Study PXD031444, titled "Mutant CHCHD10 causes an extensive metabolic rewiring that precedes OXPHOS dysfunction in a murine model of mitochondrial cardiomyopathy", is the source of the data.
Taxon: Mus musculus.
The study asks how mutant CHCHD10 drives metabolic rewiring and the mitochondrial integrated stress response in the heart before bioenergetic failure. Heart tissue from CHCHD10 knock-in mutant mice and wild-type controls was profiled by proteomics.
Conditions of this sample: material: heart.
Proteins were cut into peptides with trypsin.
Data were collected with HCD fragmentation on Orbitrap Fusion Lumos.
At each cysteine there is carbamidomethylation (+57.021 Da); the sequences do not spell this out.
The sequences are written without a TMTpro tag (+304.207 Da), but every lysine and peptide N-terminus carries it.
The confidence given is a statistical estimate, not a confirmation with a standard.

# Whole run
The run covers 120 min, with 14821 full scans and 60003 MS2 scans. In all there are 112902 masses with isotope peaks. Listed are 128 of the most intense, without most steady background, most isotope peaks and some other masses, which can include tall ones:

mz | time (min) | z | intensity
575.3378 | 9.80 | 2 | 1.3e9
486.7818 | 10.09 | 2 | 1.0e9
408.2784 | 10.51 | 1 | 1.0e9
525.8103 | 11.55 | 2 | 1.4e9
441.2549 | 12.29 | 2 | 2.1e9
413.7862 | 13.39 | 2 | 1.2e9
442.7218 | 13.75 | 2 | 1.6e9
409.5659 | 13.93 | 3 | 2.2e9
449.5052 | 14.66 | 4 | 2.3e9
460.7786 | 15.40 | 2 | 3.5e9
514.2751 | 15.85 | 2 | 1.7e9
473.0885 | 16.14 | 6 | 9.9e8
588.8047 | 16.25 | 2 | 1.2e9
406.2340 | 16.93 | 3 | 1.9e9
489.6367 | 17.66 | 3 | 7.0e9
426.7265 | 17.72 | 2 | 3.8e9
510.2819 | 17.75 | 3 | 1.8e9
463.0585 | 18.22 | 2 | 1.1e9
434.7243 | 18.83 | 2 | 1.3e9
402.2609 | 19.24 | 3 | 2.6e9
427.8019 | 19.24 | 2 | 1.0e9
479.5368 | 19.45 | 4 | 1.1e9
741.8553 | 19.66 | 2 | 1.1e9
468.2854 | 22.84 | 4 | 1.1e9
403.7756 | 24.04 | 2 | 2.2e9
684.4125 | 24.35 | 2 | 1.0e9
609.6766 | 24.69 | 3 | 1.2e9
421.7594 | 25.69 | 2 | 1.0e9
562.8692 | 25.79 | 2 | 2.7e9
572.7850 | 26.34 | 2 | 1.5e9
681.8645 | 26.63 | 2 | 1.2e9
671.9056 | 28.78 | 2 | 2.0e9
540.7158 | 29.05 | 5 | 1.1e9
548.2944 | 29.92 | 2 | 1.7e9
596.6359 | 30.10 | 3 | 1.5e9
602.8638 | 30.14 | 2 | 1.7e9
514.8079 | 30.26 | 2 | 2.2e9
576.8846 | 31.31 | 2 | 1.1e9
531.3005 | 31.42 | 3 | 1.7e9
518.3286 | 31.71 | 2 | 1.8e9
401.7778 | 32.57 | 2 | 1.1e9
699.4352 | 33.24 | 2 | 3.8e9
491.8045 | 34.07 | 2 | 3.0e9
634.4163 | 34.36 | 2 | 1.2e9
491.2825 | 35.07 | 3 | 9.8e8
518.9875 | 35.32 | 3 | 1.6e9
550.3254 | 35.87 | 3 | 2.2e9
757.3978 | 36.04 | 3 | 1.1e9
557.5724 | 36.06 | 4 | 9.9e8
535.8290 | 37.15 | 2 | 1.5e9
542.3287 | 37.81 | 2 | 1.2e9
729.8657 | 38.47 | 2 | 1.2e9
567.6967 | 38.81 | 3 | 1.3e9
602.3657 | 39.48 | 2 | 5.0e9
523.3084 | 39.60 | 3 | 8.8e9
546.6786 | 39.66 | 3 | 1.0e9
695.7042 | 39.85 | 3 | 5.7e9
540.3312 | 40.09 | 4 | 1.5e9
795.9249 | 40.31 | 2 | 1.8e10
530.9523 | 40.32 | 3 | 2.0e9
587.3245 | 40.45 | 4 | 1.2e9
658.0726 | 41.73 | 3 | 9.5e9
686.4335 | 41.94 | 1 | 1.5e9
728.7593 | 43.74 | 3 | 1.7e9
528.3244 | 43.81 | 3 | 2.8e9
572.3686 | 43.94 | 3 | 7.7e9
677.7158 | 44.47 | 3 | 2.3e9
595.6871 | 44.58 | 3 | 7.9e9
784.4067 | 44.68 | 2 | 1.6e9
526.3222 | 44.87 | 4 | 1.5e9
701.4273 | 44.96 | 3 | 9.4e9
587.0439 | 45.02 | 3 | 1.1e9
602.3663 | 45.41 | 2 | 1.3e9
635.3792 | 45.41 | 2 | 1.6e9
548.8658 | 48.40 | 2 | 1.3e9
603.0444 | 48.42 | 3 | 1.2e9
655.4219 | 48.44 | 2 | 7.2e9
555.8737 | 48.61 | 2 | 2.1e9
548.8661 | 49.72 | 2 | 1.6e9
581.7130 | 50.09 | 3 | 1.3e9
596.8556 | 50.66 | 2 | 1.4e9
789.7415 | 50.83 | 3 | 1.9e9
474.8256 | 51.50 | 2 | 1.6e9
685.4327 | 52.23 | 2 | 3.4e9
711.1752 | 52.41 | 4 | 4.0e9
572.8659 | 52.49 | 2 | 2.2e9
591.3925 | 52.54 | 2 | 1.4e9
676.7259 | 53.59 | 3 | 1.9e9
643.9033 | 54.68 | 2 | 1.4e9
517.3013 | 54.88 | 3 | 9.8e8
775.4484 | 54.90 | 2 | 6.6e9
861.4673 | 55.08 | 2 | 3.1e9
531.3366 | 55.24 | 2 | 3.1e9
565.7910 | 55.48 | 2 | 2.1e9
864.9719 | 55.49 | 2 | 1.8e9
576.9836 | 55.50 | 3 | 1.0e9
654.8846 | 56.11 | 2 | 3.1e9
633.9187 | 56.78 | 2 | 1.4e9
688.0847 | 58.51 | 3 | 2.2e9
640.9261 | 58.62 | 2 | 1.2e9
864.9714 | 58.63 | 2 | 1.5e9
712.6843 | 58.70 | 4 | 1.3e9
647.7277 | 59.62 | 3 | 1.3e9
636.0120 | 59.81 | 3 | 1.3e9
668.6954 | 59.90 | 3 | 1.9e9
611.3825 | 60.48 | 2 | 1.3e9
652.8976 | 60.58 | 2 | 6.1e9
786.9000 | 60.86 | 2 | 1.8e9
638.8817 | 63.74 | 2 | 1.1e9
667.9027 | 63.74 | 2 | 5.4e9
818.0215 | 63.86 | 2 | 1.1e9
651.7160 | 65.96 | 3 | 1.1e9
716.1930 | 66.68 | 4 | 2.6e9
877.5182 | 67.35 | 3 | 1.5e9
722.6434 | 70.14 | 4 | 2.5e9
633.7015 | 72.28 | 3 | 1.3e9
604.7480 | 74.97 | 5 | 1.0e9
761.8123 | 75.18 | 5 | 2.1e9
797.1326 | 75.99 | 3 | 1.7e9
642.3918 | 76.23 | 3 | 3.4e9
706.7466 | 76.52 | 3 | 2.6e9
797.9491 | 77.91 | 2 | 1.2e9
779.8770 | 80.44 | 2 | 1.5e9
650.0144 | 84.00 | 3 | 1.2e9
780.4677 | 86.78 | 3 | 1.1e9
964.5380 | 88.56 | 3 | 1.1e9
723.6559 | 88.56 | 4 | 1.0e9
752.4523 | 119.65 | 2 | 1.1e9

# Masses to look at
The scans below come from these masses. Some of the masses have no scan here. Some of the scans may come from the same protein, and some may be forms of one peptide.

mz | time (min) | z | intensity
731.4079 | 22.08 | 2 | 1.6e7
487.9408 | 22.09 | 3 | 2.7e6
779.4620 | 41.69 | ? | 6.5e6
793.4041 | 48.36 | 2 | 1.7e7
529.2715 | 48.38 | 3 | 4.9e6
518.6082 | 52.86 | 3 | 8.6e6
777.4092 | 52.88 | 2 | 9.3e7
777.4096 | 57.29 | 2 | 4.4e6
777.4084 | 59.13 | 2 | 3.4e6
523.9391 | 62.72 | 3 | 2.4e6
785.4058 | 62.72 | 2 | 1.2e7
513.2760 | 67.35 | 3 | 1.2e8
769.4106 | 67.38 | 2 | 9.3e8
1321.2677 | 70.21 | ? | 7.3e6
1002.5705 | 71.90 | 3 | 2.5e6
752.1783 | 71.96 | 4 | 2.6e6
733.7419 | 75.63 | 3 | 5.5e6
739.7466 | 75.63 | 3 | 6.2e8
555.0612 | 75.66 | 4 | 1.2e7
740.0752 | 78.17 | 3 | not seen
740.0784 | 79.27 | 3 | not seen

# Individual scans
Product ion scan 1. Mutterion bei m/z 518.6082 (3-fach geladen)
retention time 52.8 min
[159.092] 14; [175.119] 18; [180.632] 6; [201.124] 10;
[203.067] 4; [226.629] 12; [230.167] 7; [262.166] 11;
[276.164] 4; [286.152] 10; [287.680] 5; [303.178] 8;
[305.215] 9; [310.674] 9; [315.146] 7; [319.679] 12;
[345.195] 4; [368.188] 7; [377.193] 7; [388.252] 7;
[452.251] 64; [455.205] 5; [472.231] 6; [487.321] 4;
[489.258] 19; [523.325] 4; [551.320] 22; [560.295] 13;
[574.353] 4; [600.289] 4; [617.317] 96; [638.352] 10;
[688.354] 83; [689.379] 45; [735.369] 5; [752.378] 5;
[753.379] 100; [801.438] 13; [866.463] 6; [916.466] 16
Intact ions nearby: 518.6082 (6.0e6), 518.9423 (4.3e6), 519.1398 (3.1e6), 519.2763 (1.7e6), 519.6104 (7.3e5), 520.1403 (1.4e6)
Peak annotations:
159.092: imm W
175.119: y1
203.067: internal-SD
286.152: y2-NH3
303.178: y2
305.215: tag ion
315.146: internal-WQ
452.251: b1
472.231: y3-NH3
487.321: b2-CH4SO
489.258: y3
523.325: a2
551.320: b2
560.295: y4
574.353: b3-CH4SO
600.289: y5-NH3
617.317: y5
638.352: b3
688.354: y6
689.379: b4-CH4SO
735.369: b4-H2O
753.379: b4
801.438: y7
866.463: b5
916.466: y8
Peptide matches:
1. M[+15.9949]VSDIAGAWQR (confidence 99%)
From: Alpha-actinin-2 (Actn2, Q9JI91)

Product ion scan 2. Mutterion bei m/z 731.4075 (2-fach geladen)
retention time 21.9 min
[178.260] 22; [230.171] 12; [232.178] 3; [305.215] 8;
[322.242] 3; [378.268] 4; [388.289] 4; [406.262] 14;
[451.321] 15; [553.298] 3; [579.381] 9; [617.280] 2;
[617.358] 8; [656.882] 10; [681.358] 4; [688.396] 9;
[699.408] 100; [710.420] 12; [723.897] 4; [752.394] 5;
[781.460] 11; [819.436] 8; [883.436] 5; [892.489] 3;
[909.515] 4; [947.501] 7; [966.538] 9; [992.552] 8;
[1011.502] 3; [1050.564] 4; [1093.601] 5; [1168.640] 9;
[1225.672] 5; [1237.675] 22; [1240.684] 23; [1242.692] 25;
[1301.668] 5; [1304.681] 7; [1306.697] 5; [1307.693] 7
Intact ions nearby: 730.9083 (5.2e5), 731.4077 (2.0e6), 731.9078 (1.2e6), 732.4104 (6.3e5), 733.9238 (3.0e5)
Peak annotations:
305.215: tag ion
378.268: a1
406.262: b1
451.321: y1
553.298: b2
579.381: y2
617.358: b3-CH4SO
681.358: b3
688.396: b4-CH4SO
699.408: precursor-CH4SO^2+
710.420: y3
752.394: b4
781.460: y4
819.436: b5-CH4SO
883.436: b5
892.489: y5-NH3
909.515: y5
947.501: b6-CH4SO
992.552: y6-CH4SO
1011.502: b6
Peptide matches:
1. TM[+15.9949]QAMQK (confidence 99%)
From: Alpha-actinin-2 (Actn2, Q9JI91)

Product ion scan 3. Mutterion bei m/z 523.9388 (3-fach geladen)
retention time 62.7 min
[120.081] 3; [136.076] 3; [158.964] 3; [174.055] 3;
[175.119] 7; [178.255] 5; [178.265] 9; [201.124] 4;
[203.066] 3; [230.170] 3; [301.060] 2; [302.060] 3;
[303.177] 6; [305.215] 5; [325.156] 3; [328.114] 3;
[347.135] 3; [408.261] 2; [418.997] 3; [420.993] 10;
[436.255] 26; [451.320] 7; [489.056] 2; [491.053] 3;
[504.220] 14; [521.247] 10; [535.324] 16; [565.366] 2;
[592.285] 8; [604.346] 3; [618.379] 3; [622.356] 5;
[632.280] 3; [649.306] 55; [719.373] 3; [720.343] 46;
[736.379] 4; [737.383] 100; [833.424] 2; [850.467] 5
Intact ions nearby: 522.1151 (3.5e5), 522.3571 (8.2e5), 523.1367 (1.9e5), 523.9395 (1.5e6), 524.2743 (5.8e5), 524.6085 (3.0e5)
Peak annotations:
175.119: y1
203.066: internal-SD
303.177: y2
305.215: tag ion
325.156: y5^2+
347.135: internal-W[+31.9898]Q
408.261: a1
436.255: b1
504.220: y3-NH3
521.247: y3
535.324: b2
592.285: y4
604.346: b3-H2O
622.356: b3
632.280: y5-NH3
649.306: y5
719.373: b4-H2O
720.343: y6
737.383: b4
833.424: y7
850.467: b5
Peptide matches:
1. MVSDIAGAW[+31.9898]QR (confidence 90%)
From: Alpha-actinin-2 (Actn2, Q9JI91)

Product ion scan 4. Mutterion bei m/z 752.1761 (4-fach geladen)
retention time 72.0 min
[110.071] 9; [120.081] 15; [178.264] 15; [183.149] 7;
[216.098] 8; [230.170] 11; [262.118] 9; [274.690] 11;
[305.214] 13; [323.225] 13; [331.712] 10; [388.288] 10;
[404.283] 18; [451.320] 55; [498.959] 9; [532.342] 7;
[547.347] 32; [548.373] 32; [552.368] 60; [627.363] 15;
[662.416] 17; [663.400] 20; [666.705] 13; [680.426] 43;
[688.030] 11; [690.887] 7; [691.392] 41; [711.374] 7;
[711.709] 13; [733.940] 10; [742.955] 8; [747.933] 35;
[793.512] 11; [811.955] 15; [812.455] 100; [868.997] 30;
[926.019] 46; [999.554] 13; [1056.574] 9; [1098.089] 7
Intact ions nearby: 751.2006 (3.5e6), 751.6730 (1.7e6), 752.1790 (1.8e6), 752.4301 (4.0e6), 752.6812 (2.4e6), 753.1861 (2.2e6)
Peak annotations:
120.081: imm F
216.098: internal-NT
262.118: internal-NF
305.214: tag ion
331.712: y3-H2O^2+
404.283: b1
451.320: y1
532.342: b2
547.347: b4^2+
552.368: y2
627.363: b5^2+
662.416: y3-H2O
663.400: y3-NH3
680.426: y3
691.392: b6^2+
747.933: b7^2+
793.512: y4
812.455: b8^2+
868.997: b9^2+
926.019: b10^2+
999.554: b11^2+
1056.574: b12^2+
1098.089: b13-H2O^2+
Peptide matches:
1. VQEKCQLEINFNTLQTK (confidence 99%)
From: Alpha-actinin-2 (Actn2, Q9JI91) (or a close relative)

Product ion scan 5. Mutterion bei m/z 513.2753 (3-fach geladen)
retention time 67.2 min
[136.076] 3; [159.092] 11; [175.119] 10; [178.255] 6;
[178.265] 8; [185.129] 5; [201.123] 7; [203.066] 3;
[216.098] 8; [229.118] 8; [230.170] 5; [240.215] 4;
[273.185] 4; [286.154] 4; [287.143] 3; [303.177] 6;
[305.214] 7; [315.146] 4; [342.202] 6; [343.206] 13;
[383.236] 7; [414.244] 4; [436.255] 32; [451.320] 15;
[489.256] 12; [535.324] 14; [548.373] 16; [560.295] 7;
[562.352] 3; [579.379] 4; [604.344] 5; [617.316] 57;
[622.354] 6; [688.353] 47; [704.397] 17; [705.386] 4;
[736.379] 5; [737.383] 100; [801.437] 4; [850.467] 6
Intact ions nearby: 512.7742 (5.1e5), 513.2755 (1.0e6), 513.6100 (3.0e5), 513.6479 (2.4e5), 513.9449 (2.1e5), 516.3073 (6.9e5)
Relative to scan 1, this peptide measures about 16.00 Da lighter. The peaks in common include that scan's y1, y2, y3, y4, y5, y6 and y7. Shifted by that mass: scan 1's b1 to 436.255, b2 to 535.324, b3 to 622.354, b4 to 737.383, b5 to 850.467.
Peak annotations:
159.092: imm W
175.119: y1
185.129: internal-IA
201.123: internal-DI-CO
203.066: internal-SD
229.118: internal-DI
286.154: y2-NH3
303.177: y2
305.214: tag ion
315.146: internal-WQ
436.255: b1
489.256: y3
535.324: b2
560.295: y4
604.344: b3-H2O
617.316: y5
622.354: b3
688.353: y6
737.383: b4
801.437: y7
850.467: b5
Peptide matches:
1. MVSDIAGAWQR (confidence 99%)
From: Alpha-actinin-2 (Actn2, Q9JI91)

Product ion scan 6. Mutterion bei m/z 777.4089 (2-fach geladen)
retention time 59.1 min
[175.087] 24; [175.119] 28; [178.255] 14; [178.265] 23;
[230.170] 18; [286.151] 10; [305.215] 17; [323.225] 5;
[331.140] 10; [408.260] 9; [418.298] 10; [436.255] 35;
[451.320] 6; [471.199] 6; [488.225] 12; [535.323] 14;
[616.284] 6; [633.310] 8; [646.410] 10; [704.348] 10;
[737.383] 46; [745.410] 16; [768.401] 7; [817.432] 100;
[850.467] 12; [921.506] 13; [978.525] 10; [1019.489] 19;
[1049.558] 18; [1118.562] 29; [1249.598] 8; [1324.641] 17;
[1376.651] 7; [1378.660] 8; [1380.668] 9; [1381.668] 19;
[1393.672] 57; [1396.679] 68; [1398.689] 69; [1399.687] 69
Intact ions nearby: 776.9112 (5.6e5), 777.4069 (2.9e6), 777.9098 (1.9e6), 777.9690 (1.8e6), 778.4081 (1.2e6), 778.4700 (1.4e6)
Compared with scan 5, this peptide measures about 16.00 Da heavier. Recurring here: that scan's b1, b2, b4, b5 and y1. Moved by the same mass: scan 5's y5 to 633.310, y6 to 704.348, y7 to 817.432.
Peak annotations:
175.119: y1
286.151: y2-NH3
305.215: tag ion
331.140: internal-W[+15.9949]Q
408.260: a1
436.255: b1
488.225: y3-NH3
535.323: b2
616.284: y5-NH3
633.310: y5
704.348: y6
737.383: b4
768.401: precursor-H2O^2+
817.432: y7
850.467: b5
921.506: b6
978.525: b7
1019.489: y9
1049.558: b8
1118.562: y10
Peptide matches:
1. MVSDIAGAW[+15.9949]QR (confidence 75%)
2. none of these (confidence 25%)
From: Alpha-actinin-2 (Actn2, Q9JI91), if the peptide is right

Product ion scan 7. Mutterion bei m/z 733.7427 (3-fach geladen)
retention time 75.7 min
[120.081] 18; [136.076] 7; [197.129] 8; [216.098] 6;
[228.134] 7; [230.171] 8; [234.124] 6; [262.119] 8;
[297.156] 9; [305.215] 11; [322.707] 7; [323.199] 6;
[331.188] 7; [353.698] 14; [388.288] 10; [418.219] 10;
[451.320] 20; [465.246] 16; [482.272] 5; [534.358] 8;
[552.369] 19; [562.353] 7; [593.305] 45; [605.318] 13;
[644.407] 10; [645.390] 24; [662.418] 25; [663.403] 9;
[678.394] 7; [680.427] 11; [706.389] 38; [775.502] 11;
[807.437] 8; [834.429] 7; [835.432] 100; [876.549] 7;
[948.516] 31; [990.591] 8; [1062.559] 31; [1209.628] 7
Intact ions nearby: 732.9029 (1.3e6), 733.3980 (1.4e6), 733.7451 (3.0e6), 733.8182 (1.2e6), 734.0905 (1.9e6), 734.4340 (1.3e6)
Peak annotations:
120.081: imm F
216.098: internal-NT
228.134: internal-IN
234.124: internal-NF-CO
262.119: internal-NF
305.215: tag ion
322.707: y3-H2O^2+
323.199: y3-NH3^2+
451.320: y1
465.246: b1
534.358: y2
593.305: b2
644.407: y3-H2O
645.390: y3-NH3
662.418: y3
678.394: a3
706.389: b3
775.502: y4
807.437: a4
835.432: b4
876.549: y5
948.516: b5
990.591: y6
1062.559: b6
1209.628: b7
Peptide matches:
1. CQLEINFNTLQT[-18.0106]K (confidence 60%)
2. CQLEINFNT[-18.0106]LQTK (confidence 10%)
3. none of these (confidence 30%)
The peaks do not settle the modification site.
From: Alpha-actinin-2 (Actn2, Q9JI91) (or a close relative), if the peptide is right

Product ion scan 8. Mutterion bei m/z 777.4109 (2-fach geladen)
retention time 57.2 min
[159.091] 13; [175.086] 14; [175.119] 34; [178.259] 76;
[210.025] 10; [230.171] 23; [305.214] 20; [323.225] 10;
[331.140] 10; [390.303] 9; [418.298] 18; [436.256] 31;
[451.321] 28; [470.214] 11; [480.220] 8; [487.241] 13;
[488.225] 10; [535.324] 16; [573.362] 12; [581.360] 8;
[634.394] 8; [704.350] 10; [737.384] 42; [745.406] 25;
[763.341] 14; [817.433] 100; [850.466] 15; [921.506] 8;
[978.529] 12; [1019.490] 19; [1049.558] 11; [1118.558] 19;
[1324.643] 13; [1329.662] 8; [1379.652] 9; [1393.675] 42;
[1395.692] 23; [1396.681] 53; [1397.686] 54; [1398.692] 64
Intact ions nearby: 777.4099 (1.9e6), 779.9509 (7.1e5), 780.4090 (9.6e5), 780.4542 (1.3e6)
Against scan 5, this peptide measures about 16.00 Da heavier. Shared peaks include that scan's b1, b2, b4, b5 and y1. Moved by the same mass: that scan's y6 to 704.350, y7 to 817.433.
Peak annotations:
159.091: imm W
175.119: y1
305.214: tag ion
331.140: internal-GAW[+15.9949]
436.256: b1
487.241: y3-H2O
488.225: y3-NH3
535.324: b2
704.350: y6
737.384: b4
817.433: y7
850.466: b5
921.506: b6
978.529: b7
1019.490: y9
1049.558: b8
1118.558: y10
Peptide matches:
1. MVSDIAGAW[+15.9949]QR (confidence 75%)
2. none of these (confidence 25%)
From: Alpha-actinin-2 (Actn2, Q9JI91), if the peptide is right

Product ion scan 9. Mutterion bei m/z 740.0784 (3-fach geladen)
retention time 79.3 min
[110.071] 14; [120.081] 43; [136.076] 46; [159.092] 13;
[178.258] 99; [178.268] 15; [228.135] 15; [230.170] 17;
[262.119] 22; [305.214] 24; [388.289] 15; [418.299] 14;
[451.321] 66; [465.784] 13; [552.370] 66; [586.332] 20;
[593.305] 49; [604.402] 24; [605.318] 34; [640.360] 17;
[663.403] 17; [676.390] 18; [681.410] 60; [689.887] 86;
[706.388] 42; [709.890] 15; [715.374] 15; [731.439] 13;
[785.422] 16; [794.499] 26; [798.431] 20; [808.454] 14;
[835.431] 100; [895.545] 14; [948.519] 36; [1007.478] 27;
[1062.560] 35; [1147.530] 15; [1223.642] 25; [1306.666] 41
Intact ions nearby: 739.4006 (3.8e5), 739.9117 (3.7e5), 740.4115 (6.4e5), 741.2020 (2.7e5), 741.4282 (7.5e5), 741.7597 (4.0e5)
Peak annotations:
120.081: imm F
228.135: internal-IN
262.119: internal-NF
305.214: tag ion
451.321: y1
552.370: y2
593.305: b2
663.403: y3-H2O
681.410: y3
706.388: b3
794.499: y4
835.431: b4
895.545: y5
948.519: b5
1062.560: b6
Peptide matches:
1. CQLEINFNTLQ[+0.9840]TK (confidence 90%)
From: Alpha-actinin-2 (Actn2, Q9JI91) (or a close relative)

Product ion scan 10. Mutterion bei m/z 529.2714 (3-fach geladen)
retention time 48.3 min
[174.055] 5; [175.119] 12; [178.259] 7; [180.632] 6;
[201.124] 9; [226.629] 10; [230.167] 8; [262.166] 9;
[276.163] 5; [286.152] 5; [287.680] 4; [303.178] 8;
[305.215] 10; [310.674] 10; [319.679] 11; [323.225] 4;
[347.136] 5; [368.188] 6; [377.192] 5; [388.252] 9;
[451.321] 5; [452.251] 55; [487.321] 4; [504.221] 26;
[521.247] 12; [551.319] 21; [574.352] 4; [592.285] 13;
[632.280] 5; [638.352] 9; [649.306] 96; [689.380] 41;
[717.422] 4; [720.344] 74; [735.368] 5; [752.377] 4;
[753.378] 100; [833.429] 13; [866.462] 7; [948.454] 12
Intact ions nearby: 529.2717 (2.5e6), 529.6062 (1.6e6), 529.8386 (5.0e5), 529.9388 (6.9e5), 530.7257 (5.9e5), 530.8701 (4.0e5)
Against scan 3, the neutral mass is about 16.00 Da heavier. Shared peaks include that scan's y1, y2, y3, y4, y5, y6 and y7. Moved by the same mass: that scan's b1 to 452.251, b2 to 551.319, b3 to 638.352, b4 to 753.378, b5 to 866.462.
Peak annotations:
175.119: y1
286.152: y2-NH3
303.178: y2
305.215: tag ion
347.136: internal-W[+31.9898]Q
452.251: b1
487.321: b2-CH4SO
504.221: y3-NH3
521.247: y3
551.319: b2
574.352: b3-CH4SO
592.285: y4
632.280: y5-NH3
638.352: b3
649.306: y5
689.380: b4-CH4SO
720.344: y6
735.368: b4-H2O
753.378: b4
833.429: y7
866.462: b5
948.454: y8
Peptide matches:
1. M[+15.9949]VSDIAGAW[+31.9898]QR (confidence 90%)
From: Alpha-actinin-2 (Actn2, Q9JI91)

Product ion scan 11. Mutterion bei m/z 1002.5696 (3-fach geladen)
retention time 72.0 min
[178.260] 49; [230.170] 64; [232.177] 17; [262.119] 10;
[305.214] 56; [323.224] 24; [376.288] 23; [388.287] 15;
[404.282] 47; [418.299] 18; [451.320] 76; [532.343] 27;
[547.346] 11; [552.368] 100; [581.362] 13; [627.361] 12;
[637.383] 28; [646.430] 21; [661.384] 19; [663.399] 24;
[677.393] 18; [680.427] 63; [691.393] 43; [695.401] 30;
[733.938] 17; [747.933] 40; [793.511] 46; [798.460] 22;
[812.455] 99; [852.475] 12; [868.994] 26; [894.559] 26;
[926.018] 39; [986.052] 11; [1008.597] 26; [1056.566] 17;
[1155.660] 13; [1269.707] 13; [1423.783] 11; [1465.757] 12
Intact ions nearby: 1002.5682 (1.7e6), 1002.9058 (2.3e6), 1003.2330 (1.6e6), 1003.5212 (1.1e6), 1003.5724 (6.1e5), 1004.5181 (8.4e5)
The same neutral mass as scan 4, at another charge and at about the same time. Recurring here: that scan's b8^2+, b9^2+, b10^2+, b12^2+, y1, y2, y3 and y4.
Peak annotations:
262.119: internal-NF
305.214: tag ion
376.288: a1
404.282: b1
451.320: y1
532.343: b2
547.346: b4^2+
552.368: y2
627.361: b5^2+
661.384: b3
663.399: y3-NH3
680.427: y3
691.393: b6^2+
747.933: b7^2+
793.511: y4
812.455: b8^2+
868.994: b9^2+
894.559: y5
926.018: b10^2+
1008.597: y6
1056.566: b12^2+
1155.660: y7
1269.707: y8
Peptide matches:
1. VQEKCQLEINFNTLQTK (confidence 99%)
From: Alpha-actinin-2 (Actn2, Q9JI91) (or a close relative)

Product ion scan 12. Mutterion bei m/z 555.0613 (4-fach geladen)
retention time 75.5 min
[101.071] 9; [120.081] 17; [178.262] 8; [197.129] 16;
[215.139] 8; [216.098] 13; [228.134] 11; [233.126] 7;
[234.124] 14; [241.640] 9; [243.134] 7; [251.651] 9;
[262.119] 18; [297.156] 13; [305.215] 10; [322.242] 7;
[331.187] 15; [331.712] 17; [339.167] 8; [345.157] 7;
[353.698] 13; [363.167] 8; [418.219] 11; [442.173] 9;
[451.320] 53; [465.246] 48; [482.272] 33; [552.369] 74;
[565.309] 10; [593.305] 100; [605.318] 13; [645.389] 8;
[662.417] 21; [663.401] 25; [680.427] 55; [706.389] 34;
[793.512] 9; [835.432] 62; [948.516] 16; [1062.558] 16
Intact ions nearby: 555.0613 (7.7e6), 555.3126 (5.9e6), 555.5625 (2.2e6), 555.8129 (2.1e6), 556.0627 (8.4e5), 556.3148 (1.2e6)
Compared with scan 9, this peptide measures about 1.00 Da lighter. The peaks in common include scan 9's b2, b3, b4, b5, b6, y1 and y2. Moved by the same mass: scan 9's y3 to 680.427, y4 to 793.512.
Peak annotations:
101.071: imm Q
120.081: imm F
197.129: internal-TL-H2O
215.139: internal-TL
216.098: internal-NT
228.134: internal-IN
234.124: internal-NF-CO
243.134: internal-LE
262.119: internal-NF
305.215: tag ion
331.712: y3-H2O^2+
345.157: internal-FNT-H2O
363.167: internal-FNT
451.320: y1
465.246: b1
552.369: y2
565.309: a2
593.305: b2
662.417: y3-H2O
663.401: y3-NH3
680.427: y3
706.389: b3
793.512: y4
835.432: b4
948.516: b5
1062.558: b6
Peptide matches:
1. CQLEINFNTLQTK (confidence 99%)
From: Alpha-actinin-2 (Actn2, Q9JI91) (or a close relative)

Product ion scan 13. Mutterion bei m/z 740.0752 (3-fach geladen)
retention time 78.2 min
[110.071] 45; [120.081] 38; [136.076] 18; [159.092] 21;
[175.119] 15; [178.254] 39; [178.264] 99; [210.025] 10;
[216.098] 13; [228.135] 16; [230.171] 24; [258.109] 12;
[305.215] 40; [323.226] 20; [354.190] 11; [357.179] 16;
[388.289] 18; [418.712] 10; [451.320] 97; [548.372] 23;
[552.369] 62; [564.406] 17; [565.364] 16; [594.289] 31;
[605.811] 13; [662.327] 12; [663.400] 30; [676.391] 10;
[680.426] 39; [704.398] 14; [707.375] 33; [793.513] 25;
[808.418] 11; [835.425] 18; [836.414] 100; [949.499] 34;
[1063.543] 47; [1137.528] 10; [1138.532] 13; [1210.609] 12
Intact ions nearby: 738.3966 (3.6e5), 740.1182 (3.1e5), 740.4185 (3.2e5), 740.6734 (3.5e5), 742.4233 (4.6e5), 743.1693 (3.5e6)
Against scan 12, the neutral mass is about 0.99 Da heavier. The peaks in common include that scan's y1, y2, y3 and y4. Shifted by that mass: scan 12's b2 to 594.289, b3 to 707.375, b4 to 836.414, b5 to 949.499, b6 to 1063.543.
Peak annotations:
120.081: imm F
216.098: internal-NT
228.135: internal-IN
305.215: tag ion
357.179: internal-EIN
451.320: y1
552.369: y2
594.289: b2
663.400: y3-NH3
680.426: y3
707.375: b3
793.513: y4
808.418: a4
836.414: b4
949.499: b5
1063.543: b6
1210.609: b7
Peptide matches:
1. CQ[+0.9840]LEINFNTLQTK (confidence 99%)
From: Alpha-actinin-2 (Actn2, Q9JI91) (or a close relative)

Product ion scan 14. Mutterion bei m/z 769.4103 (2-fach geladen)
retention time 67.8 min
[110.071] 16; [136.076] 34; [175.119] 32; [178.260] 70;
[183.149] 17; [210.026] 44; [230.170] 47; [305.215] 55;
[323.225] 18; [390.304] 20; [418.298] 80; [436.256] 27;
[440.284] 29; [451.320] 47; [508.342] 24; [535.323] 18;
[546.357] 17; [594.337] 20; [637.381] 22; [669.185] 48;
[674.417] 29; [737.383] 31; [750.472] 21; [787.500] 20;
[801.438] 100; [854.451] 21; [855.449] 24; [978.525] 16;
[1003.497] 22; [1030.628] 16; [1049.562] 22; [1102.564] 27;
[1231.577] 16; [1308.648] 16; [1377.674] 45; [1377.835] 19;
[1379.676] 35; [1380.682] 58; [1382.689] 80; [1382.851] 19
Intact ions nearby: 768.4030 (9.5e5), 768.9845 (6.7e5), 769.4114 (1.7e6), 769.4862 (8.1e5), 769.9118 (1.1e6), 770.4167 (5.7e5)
The same neutral mass as scan 5, at another charge. The peaks in common include that scan's b1, b2, b4, y1 and y7.
Peak annotations:
175.119: y1
305.215: tag ion
436.256: b1
535.323: b2
737.383: b4
801.438: y7
978.525: b7
1003.497: y9
1049.562: b8
1102.564: y10
Peptide matches:
1. MVSDIAGAWQR (confidence 99%)
From: Alpha-actinin-2 (Actn2, Q9JI91)

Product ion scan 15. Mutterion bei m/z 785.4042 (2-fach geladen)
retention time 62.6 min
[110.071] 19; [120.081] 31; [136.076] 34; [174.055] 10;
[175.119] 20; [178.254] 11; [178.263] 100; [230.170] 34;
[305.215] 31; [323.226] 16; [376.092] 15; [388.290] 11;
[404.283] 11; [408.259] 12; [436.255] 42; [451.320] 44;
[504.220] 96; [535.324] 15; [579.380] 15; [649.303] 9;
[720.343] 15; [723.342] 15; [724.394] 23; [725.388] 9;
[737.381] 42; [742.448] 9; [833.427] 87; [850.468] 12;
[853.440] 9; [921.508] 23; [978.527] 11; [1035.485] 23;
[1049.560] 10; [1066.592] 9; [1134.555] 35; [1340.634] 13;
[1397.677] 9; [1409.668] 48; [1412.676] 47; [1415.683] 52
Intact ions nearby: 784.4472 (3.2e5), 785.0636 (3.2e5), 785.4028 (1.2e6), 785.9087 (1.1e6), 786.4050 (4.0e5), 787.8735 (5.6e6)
Same neutral mass as scan 3, at another charge and at about the same time. The peaks in common include that scan's b1, b2, b4, b5, y1, y5, y6 and y7.
Peak annotations:
175.119: y1
305.215: tag ion
408.259: a1
436.255: b1
504.220: y3-NH3
535.324: b2
649.303: y5
720.343: y6
737.381: b4
833.427: y7
850.468: b5
921.508: b6
978.527: b7
1035.485: y9
1049.560: b8
1134.555: y10
Peptide matches:
1. MVSDIAGAW[+31.9898]QR (confidence 85%)
2. none of these (confidence 15%)
From: Alpha-actinin-2 (Actn2, Q9JI91)

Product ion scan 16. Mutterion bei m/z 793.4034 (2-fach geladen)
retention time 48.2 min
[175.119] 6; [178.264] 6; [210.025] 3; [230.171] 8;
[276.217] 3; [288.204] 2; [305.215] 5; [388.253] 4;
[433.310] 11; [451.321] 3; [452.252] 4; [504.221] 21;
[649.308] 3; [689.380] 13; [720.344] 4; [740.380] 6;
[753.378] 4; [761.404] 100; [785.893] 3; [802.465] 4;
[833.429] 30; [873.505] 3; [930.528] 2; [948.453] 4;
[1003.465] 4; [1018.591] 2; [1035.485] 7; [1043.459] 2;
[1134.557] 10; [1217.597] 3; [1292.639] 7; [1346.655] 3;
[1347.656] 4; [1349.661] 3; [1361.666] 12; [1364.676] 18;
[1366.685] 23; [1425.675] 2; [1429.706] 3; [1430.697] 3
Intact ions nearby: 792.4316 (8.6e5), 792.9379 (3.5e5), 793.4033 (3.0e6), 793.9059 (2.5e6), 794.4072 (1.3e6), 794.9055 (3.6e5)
The same neutral mass as scan 10, in a different charge state and at about the same time. Shared peaks include scan 10's b1, b4, y1, y5, y6, y7 and y8.
Peak annotations:
175.119: y1
305.215: tag ion
452.252: b1
504.221: y3-NH3
649.308: y5
689.380: b4-CH4SO
720.344: y6
753.378: b4
761.404: precursor-CH4SO^2+
802.465: b5-CH4SO
833.429: y7
873.505: b6-CH4SO
930.528: b7-CH4SO
948.453: y8
1035.485: y9
1134.557: y10
Peptide matches:
1. M[+15.9949]VSDIAGAW[+31.9898]QR (confidence 85%)
2. none of these (confidence 15%)
From: Alpha-actinin-2 (Actn2, Q9JI91)

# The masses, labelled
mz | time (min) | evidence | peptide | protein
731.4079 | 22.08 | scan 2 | TM[+15.9949]QAMQK | Actn2
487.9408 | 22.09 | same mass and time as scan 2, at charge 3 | TM[+15.9949]QAMQK | Actn2
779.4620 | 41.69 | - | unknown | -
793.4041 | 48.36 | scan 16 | M[+15.9949]VSDIAGAW[+31.9898]QR | Actn2
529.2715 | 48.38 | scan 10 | M[+15.9949]VSDIAGAW[+31.9898]QR | Actn2
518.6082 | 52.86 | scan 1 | M[+15.9949]VSDIAGAWQR | Actn2
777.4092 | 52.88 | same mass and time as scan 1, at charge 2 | M[+15.9949]VSDIAGAWQR | Actn2
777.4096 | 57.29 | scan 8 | MVSDIAGAW[+15.9949]QR (uncertain) | Actn2, if the peptide is right
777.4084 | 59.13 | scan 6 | MVSDIAGAW[+15.9949]QR (uncertain) | Actn2, if the peptide is right
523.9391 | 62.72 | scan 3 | MVSDIAGAW[+31.9898]QR | Actn2
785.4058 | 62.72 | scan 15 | MVSDIAGAW[+31.9898]QR | Actn2
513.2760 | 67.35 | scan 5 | MVSDIAGAWQR | Actn2
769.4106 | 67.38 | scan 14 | MVSDIAGAWQR | Actn2
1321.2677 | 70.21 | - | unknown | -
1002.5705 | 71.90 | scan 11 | VQEKCQLEINFNTLQTK | Actn2 (or a close relative)
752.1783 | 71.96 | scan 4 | VQEKCQLEINFNTLQTK | Actn2 (or a close relative)
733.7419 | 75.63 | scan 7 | CQLEINFNTLQT[-18.0106]K (uncertain) | Actn2 (or a close relative), if the peptide is right
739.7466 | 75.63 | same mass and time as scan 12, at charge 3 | CQLEINFNTLQTK | Actn2 (or a close relative)
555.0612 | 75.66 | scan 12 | CQLEINFNTLQTK | Actn2 (or a close relative)
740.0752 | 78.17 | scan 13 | CQ[+0.9840]LEINFNTLQTK | Actn2 (or a close relative)
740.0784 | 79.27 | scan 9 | CQLEINFNTLQ[+0.9840]TK | Actn2 (or a close relative)

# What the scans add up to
- Scans 1, 2, 3, 4, 5, 9, 10, 11, 12, 13, 14, 15 and 16: 4 peptides of Alpha-actinin-2 (Actn2, Q9JI91). These scans cover residues 312-318, 335-351 and 367-377 of its 894 residues. 2 of the peptides could also come from a close relative. Scans 6, 7 and 8 may belong here too.